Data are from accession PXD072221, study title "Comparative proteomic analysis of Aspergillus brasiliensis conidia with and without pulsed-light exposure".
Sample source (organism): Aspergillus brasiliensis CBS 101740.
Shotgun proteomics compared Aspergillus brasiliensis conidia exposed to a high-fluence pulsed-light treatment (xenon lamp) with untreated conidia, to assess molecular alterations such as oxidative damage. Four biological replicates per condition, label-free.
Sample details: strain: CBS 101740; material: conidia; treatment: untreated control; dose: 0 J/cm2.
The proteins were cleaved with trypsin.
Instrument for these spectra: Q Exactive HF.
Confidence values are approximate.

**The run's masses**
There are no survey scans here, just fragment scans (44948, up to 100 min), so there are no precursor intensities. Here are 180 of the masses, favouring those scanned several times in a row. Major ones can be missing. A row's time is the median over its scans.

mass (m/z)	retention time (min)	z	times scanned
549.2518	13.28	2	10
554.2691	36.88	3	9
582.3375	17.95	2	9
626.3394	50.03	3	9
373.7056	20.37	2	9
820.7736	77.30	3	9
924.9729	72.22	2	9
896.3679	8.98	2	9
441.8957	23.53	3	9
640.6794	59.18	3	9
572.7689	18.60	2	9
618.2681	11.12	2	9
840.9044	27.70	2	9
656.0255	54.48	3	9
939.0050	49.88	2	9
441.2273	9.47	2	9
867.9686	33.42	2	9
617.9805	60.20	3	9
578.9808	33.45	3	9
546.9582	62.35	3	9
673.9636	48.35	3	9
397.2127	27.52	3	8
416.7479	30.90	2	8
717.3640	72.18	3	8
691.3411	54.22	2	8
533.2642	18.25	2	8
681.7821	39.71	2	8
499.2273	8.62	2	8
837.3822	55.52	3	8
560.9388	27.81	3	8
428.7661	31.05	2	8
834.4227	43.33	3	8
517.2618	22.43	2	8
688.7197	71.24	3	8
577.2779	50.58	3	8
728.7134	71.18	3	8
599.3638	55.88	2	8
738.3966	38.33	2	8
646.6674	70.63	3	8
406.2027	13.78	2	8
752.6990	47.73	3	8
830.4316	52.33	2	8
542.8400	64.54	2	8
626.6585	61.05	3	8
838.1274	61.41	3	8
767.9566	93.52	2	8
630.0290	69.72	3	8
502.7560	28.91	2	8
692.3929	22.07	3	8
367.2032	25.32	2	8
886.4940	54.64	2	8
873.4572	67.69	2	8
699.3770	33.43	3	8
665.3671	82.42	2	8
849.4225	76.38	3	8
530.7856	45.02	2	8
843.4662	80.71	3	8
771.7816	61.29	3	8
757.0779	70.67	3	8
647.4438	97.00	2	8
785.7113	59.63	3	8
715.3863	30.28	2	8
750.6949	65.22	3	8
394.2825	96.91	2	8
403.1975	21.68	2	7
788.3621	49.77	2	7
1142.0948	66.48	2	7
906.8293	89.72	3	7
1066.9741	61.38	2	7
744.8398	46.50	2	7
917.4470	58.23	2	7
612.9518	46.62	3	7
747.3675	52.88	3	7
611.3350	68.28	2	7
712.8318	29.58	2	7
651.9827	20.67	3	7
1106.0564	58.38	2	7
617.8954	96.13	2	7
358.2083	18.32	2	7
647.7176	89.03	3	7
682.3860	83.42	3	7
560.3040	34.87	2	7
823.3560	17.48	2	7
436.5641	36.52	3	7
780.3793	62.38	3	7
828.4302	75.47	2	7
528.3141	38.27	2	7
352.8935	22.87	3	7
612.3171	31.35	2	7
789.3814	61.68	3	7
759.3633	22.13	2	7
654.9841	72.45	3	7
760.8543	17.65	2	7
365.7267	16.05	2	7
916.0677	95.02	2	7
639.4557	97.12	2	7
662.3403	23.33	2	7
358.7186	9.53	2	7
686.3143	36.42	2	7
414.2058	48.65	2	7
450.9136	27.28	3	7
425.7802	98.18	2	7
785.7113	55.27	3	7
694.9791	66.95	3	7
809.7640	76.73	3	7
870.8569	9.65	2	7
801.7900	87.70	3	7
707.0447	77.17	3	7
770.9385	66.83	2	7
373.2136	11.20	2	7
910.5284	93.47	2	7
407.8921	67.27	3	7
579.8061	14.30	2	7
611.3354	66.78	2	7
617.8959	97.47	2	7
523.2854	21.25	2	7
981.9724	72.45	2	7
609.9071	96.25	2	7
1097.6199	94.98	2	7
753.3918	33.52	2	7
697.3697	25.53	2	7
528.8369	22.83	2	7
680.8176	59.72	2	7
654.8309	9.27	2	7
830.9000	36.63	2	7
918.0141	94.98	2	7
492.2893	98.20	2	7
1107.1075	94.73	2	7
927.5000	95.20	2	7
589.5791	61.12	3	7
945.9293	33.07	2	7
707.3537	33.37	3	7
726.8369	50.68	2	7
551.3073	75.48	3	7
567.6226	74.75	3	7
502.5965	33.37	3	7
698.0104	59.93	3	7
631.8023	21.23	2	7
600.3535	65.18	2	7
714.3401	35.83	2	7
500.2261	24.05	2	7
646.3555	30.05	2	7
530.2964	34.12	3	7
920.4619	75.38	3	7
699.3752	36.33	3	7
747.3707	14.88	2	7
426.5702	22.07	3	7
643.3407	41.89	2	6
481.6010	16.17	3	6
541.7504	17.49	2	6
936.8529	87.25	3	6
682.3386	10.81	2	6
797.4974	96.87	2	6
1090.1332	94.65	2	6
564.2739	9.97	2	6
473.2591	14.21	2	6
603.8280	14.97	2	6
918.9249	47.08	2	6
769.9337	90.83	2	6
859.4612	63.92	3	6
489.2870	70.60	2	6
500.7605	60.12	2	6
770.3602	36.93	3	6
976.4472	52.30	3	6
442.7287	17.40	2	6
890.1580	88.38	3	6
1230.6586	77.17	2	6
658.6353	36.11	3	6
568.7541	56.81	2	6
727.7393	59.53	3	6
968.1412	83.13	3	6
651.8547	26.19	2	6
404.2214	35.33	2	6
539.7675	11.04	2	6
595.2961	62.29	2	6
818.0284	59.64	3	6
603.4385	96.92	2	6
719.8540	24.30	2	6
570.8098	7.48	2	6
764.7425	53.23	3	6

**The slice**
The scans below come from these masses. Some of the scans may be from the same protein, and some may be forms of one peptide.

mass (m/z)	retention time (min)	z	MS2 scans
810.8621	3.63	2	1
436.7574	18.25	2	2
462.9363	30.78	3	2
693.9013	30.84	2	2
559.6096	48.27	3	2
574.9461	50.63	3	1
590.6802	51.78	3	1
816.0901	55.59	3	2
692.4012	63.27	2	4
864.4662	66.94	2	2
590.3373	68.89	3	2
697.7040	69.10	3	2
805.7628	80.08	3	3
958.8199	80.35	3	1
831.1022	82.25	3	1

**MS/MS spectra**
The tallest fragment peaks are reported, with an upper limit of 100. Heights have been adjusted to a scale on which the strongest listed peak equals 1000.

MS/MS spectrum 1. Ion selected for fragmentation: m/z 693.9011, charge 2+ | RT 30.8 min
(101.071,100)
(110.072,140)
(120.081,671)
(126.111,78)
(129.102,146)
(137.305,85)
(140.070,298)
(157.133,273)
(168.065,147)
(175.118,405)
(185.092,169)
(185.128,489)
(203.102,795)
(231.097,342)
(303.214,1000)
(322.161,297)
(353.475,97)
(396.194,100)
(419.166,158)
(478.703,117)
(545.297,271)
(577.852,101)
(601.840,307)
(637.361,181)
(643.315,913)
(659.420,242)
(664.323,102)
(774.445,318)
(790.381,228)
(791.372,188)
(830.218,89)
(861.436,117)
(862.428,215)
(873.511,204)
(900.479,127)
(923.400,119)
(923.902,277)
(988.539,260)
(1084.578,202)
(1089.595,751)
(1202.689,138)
Labelled peaks: {"a2": 157.133, "y1": 175.118, "b2": 185.128, "y2": 303.214, "y9^2": 545.297, "y10^2": 601.840, "y11^2": 637.361, "y5": 659.420, "y6": 774.445, "y7": 873.511, "y8": 988.539, "b10": 1084.578, "y9": 1089.595, "y10": 1202.689}
Peptide matches:
- LAITDVDLKDKR (0.99)

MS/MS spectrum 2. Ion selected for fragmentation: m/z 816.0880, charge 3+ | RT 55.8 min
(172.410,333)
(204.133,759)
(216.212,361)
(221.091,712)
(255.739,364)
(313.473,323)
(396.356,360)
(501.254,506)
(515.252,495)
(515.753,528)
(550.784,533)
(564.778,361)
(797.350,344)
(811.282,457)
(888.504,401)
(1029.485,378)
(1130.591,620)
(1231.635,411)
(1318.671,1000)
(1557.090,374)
Labelled peaks: {"y2": 204.133, "b2": 221.091, "b9^2": 515.252, "b9^2 13C": 515.753, "b10^2": 564.778, "y8": 888.504, "b9": 1029.485, "y12": 1130.591, "y13": 1231.635, "y14": 1318.671}
Peptide matches:
- YGVEDKLSHVSTGGGASLELLEGK (0.90)

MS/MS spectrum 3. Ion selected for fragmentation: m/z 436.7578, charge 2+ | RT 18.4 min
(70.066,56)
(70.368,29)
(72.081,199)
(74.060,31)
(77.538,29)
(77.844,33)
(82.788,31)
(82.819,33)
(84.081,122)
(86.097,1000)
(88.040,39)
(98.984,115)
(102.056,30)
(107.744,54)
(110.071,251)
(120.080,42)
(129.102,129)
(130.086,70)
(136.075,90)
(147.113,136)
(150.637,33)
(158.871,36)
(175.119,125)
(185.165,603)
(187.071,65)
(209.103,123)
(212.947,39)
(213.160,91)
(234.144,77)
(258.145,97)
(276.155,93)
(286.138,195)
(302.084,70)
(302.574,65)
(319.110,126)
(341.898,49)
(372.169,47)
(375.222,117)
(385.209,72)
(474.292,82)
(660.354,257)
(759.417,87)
Labelled peaks: {"imm(V)": 72.081, "imm(K-NH3)": 84.081, "imm(L/I)": 86.097, "imm(E)": 102.056, "y1-H2O": 129.102, "y1-NH3": 130.086, "y1": 147.113, "a2": 185.165, "internal-GE": 187.071, "b2": 213.160, "y2-H2O": 258.145, "y2": 276.155, "internal-VGE": 286.138, "y3": 375.222, "internal-VGEV": 385.209, "y4": 474.292, "y6": 660.354, "y7": 759.417}
Peptide matches:
- IVGEVVEK (0.99)

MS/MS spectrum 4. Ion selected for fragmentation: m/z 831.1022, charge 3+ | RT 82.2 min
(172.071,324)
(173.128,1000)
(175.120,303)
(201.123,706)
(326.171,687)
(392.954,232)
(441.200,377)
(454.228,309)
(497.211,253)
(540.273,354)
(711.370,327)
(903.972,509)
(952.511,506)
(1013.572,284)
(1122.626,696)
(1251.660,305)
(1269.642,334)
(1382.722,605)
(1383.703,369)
Labelled peaks: {"internal-GN": 172.071, "a2": 173.128, "b2": 201.123, "internal-DPL": 326.171, "internal-DPLD": 441.200, "b5-NH3": 454.228, "y6": 711.370, "y16^2": 903.972, "y8": 952.511, "y10": 1122.626, "y11": 1251.660, "y12": 1382.722}
Peptide matches:
- SLGNVVDPLDVMEGIQLQDLHAK (0.90)

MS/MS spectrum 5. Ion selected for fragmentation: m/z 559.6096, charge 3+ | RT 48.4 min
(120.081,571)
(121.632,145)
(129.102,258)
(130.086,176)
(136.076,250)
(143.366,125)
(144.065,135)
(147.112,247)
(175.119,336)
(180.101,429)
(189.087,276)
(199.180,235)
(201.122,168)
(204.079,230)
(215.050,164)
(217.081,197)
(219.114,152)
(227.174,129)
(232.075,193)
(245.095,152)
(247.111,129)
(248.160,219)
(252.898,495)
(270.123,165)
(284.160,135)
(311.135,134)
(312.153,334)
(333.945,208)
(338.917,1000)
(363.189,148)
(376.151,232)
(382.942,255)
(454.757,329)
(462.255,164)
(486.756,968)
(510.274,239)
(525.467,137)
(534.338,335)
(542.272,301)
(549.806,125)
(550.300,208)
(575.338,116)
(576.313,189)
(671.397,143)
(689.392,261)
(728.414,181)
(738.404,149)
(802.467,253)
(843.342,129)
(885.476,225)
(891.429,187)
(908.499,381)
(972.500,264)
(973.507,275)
Labelled peaks: {"imm(F)": 120.081, "y1": 175.119, "a2": 189.087, "b2": 217.081, "b3-H2O": 312.153, "internal-M[Oxidation]VE": 376.151, "y8-CH4SO^2": 454.757, "y8^2": 486.756, "y4": 534.338, "y9-H2O^2": 542.272, "y5": 671.397, "y6": 728.414, "y8": 972.500, "y8 13C": 973.507}
Peptide matches:
- DTLM[Oxidation]VEPM[Oxidation]GHFVIR (0.90)

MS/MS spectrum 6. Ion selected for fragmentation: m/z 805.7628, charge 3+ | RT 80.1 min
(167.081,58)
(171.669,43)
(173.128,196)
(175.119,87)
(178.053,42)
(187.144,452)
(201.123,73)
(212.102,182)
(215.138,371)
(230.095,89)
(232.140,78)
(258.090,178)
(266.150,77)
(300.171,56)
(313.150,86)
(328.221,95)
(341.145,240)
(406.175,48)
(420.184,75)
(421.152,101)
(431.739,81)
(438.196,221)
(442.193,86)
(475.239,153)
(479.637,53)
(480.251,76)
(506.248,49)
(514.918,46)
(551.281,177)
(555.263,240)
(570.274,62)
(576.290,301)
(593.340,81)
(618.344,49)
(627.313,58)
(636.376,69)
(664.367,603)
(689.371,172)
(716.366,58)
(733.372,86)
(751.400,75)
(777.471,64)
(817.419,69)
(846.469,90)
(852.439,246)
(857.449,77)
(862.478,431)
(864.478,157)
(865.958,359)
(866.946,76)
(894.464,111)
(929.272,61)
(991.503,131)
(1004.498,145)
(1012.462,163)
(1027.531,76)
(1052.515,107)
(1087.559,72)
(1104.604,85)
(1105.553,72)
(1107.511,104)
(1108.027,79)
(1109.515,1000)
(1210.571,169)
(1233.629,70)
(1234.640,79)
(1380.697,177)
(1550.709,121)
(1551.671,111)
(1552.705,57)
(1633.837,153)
Labelled peaks: {"a2": 187.144, "b2": 215.138, "b3": 328.221, "y8^2": 431.739, "y6": 618.344, "internal-PPGVFE": 627.313, "y15^2": 817.419, "y16-NH3^2": 857.449, "y8": 862.478, "y16^2": 865.958, "y17^2": 894.464, "y9": 991.503, "y10-NH3": 1087.559, "y10": 1104.604, "y11": 1233.629, "y11 13C": 1234.640, "y12": 1380.697, "y15": 1633.837}
Peptide matches:
- TILWNGPPGVFELEPFANGTKK (0.90)
Looks chimeric with: TTQLLASSNYQSAC[Carbamidomethyl]DLALSAFR (3+, m/z 806.40): y1 175.119, y4 480.251, y5 593.340, y9 1052.515, y11 1210.571

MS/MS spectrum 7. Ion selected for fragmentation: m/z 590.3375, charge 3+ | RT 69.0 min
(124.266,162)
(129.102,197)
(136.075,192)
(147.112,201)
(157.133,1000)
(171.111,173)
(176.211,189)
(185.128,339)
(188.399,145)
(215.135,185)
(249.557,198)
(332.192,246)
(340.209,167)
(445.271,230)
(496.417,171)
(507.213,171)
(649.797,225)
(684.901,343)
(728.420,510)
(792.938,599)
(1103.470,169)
Labelled peaks: {"y1-H2O": 129.102, "y1": 147.112, "a2": 157.133, "internal-LG": 171.111, "b2": 185.128, "y4": 332.192, "y13^2": 684.901, "y14^2": 728.420, "y15^2": 792.938}
Peptide matches:
- ALESPQ[Deamidated]RPFLAILGGAK (0.80)

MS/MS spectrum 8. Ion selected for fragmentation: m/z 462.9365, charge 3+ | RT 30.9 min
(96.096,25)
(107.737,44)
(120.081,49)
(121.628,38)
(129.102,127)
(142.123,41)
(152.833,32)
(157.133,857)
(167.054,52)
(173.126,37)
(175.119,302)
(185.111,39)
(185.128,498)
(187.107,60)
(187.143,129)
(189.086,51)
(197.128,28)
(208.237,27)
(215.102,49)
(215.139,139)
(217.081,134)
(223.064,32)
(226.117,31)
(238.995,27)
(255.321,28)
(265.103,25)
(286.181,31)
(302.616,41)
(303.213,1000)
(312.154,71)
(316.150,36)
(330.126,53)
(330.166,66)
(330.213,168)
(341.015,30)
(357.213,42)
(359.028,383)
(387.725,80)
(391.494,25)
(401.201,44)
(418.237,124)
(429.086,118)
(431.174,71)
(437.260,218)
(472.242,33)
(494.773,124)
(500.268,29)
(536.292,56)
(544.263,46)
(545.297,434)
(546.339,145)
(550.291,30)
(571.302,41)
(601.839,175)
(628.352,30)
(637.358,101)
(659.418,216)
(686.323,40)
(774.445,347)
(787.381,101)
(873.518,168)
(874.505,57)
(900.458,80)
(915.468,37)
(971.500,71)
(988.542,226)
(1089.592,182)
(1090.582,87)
Same neutral mass as scan 1, in a different charge state and at about the same time. Recurring here: that scan's y5, y6, y7, y8, y9, y9^2, y10^2 and y11^2.
Labelled peaks: {"a2": 157.133, "y1": 175.119, "b2": 185.128, "internal-DV-CO": 187.107, "internal-IT-CO": 187.143, "internal-TD-CO": 189.086, "internal-IT-H2O": 197.128, "internal-DV": 215.102, "internal-IT": 215.139, "internal-TD": 217.081, "y2": 303.213, "internal-ITD-H2O": 312.154, "internal-TDV": 316.150, "internal-DVD": 330.126, "internal-ITD": 330.166, "y5^2": 330.213, "internal-DLK": 357.213, "y6^2": 387.725, "internal-AITD": 401.201, "y3": 418.237, "internal-TDVD": 431.174, "y7^2": 437.260, "internal-DLKD": 472.242, "y8^2": 494.773, "y9-H2O^2": 536.292, "y9^2": 545.297, "y4": 546.339, "y10^2": 601.839, "y11-H2O^2": 628.352, "y11^2": 637.358, "y5": 659.418, "y6": 774.445, "y7": 873.518, "y8": 988.542, "y9": 1089.592}
Peptide matches:
- LAITDVDLKDKR (0.99)

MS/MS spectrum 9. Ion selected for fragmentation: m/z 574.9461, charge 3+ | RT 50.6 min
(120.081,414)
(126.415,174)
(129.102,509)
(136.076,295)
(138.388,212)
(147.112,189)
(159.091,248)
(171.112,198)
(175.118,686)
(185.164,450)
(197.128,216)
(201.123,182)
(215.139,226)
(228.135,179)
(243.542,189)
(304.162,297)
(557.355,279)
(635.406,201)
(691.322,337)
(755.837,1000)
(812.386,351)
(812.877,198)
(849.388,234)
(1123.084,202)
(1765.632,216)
Labelled peaks: {"imm(Y)": 136.076, "imm(W)": 159.091, "y1": 175.118, "a2": 185.164, "y2": 304.162, "y10^2": 691.322, "y11^2": 755.837, "y12^2": 812.386}
Peptide matches:
- VIEAGRYEWWEER (0.90)

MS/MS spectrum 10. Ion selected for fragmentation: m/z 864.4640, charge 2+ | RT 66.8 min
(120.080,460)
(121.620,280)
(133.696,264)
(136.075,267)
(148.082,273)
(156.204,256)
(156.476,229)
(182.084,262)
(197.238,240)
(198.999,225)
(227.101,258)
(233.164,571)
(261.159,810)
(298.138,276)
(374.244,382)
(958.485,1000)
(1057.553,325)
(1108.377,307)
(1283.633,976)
Labelled peaks: {"imm(F)": 120.080, "internal-PE": 227.101, "a2": 233.164, "b2": 261.159, "internal-APE": 298.138, "b3": 374.244, "y9": 958.485, "y10": 1057.553}
Peptide matches:
- FLLAPEVPAEVQESAK (0.90)

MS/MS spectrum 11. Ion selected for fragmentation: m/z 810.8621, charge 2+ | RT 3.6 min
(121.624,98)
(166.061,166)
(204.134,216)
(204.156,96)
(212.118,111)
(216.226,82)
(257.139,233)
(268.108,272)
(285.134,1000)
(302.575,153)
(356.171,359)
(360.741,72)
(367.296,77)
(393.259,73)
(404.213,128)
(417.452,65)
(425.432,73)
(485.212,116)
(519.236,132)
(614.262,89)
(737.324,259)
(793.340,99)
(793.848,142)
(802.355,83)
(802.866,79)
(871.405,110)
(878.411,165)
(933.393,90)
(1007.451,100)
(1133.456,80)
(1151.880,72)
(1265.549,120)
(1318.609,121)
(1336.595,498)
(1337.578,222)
Labelled peaks: {"y2": 204.134, "a2": 257.139, "b2": 285.134, "b3": 356.171, "y4": 404.213, "b4": 485.212, "y5": 519.236, "b5": 614.262, "y14^2": 737.324, "prec-NH3^2": 802.355, "y9": 878.411, "y10": 1007.451, "y12": 1265.549, "y13": 1336.595}
Peptide matches:
- FHAEEEGSSKDAEGK (0.99)

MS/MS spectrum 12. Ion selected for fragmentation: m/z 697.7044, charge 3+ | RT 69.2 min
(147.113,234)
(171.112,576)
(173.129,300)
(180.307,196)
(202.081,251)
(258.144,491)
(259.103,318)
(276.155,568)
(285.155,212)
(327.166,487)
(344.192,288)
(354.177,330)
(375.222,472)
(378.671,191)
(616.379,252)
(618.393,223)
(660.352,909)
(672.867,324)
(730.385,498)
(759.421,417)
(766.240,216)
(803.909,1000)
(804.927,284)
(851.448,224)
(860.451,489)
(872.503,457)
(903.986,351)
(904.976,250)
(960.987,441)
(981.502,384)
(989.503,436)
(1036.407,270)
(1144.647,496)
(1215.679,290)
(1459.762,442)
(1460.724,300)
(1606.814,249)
Compared with scan 3, this peptide measures about 1218.59 Da heavier. Shared peaks include scan 3's y1, y2, y3, y6 and y7.
Labelled peaks: {"y1": 147.113, "b2": 171.112, "internal-NS": 202.081, "y2-H2O": 258.144, "internal-GNS": 259.103, "y2": 276.155, "b3": 285.155, "internal-AGSK": 344.192, "b4-H2O": 354.177, "y3": 375.222, "y6": 660.352, "y13^2": 672.867, "y14^2": 730.385, "y7": 759.421, "y15^2": 803.909, "y16-H2O^2": 851.448, "y16^2": 860.451, "y8": 872.503, "y17^2": 903.986, "y18^2": 960.987, "y19^2": 989.503, "y11": 1144.647, "y12": 1215.679, "y14": 1459.762, "y15": 1606.814}
Peptide matches:
- IGNSLFDEAGSKIVGEVVEK (0.99)

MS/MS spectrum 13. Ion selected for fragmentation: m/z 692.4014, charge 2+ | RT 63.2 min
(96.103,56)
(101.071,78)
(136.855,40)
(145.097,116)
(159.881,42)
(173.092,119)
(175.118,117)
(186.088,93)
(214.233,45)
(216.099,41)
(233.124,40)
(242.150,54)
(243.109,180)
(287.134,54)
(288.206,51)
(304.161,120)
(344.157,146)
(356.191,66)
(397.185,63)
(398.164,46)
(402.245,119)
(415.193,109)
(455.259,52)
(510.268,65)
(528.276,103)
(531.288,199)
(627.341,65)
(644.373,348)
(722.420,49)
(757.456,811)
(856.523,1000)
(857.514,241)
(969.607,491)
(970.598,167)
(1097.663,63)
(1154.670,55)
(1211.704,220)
Labelled peaks: {"imm(Q)": 101.071, "a2": 145.097, "b2": 173.092, "y1": 175.118, "internal-GQ": 186.088, "internal-TGG": 216.099, "internal-QI": 242.150, "internal-GGQ": 243.109, "b4": 287.134, "y2": 288.206, "internal-TGGQ": 344.157, "internal-GGQI": 356.191, "b5-H2O": 397.185, "b5-NH3": 398.164, "y3": 402.245, "b5": 415.193, "b6-H2O": 510.268, "b6": 528.276, "y4": 531.288, "b7": 627.341, "y5": 644.373, "b8-H2O": 722.420, "y6": 757.456, "y7": 856.523, "y8": 969.607, "y9": 1097.663, "y11": 1211.704}
Peptide matches:
- ATGGQIVLLENLR (0.99)

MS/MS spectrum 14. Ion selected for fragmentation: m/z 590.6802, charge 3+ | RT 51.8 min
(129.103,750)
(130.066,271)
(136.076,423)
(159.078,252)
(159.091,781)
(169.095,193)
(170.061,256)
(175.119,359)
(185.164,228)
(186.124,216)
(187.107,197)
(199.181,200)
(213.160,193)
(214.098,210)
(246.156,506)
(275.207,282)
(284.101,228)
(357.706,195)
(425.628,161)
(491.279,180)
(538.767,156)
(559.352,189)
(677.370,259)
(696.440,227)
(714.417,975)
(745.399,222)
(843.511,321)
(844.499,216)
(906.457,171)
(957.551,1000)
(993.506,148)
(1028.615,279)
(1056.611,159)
Labelled peaks: {"y1-H2O": 129.103, "a2": 185.164, "y3-NH3^2": 187.107, "b2": 213.160, "y2": 275.207, "y6^2": 357.706, "b6": 696.440, "y6": 714.417, "b7": 843.511, "b8": 957.551, "b9": 1056.611}
Peptide matches:
- VLIRVDFNVPLNDKK (0.90)

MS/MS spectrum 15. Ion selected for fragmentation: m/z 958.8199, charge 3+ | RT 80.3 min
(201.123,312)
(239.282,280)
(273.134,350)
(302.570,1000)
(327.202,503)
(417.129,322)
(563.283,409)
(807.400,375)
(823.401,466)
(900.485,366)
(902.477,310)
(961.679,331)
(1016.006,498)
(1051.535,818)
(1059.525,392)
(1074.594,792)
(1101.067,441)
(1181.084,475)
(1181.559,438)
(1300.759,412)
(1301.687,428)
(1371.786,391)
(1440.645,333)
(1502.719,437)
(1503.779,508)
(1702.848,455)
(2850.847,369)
Labelled peaks: {"b3": 327.202, "y18^2": 1016.006, "y19^2": 1051.535, "y9": 1059.525, "y20^2": 1101.067, "y21^2": 1181.084, "y11": 1301.687, "y13": 1502.719, "y15": 1702.848}
Peptide matches:
- LVNWC[Carbamidomethyl]VALNTSLSNLEVENKEVEGR via the M+1 peak (0.90)

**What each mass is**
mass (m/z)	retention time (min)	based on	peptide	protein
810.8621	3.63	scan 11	FHAEEEGSSKDAEGK	Phosphoglycerate kinase (A0A1L9UQT3)
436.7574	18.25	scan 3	IVGEVVEK	Phosphoglycerate kinase (A0A1L9UQT3)
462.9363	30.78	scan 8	LAITDVDLKDKR	Phosphoglycerate kinase (A0A1L9UQT3)
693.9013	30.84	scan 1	LAITDVDLKDKR	Phosphoglycerate kinase (A0A1L9UQT3)
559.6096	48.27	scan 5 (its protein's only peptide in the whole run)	DTLM[Oxidation]VEPM[Oxidation]GHFVIR	Uncharacterized protein (A0A1L9UZX1) (rests on one peptide)
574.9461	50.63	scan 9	VIEAGRYEWWEER	valine--tRNA ligase (A0A1L9UJ30)
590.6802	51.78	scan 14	VLIRVDFNVPLNDKK	Phosphoglycerate kinase (A0A1L9UQT3)
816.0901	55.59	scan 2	YGVEDKLSHVSTGGGASLELLEGK	Phosphoglycerate kinase (A0A1L9UQT3)
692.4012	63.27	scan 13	ATGGQIVLLENLR	Phosphoglycerate kinase (A0A1L9UQT3)
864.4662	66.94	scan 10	FLLAPEVPAEVQESAK	valine--tRNA ligase (A0A1L9UJ30)
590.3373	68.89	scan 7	ALESPQ[Deamidated]RPFLAILGGAK (uncertain)	Phosphoglycerate kinase (A0A1L9UQT3), if the peptide is right
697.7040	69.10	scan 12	IGNSLFDEAGSKIVGEVVEK	Phosphoglycerate kinase (A0A1L9UQT3)
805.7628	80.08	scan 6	TILWNGPPGVFELEPFANGTKK	Phosphoglycerate kinase (A0A1L9UQT3)
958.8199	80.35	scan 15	LVNWC[Carbamidomethyl]VALNTSLSNLEVENKEVEGR via the M+1 peak	valine--tRNA ligase (A0A1L9UJ30)
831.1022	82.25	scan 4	SLGNVVDPLDVMEGIQLQDLHAK	valine--tRNA ligase (A0A1L9UJ30)

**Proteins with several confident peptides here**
- Scans 1, 2, 3, 6, 8, 11, 12, 13 and 14: 8 peptides of Phosphoglycerate kinase (ASPBRDRAFT_121608, A0A1L9UQT3). These scans cover residues 7-33, 111-138, 253-272, 333-354 and 383-406 of its 417 residues. Scan 7 may belong here too.
- Scans 4, 9, 10 and 15: 4 peptides of valine--tRNA ligase (ASPBRDRAFT_65403, A0A1L9UJ30). These scans cover residues 100-112, 268-292, 653-675 and 819-834 of its 1397 residues.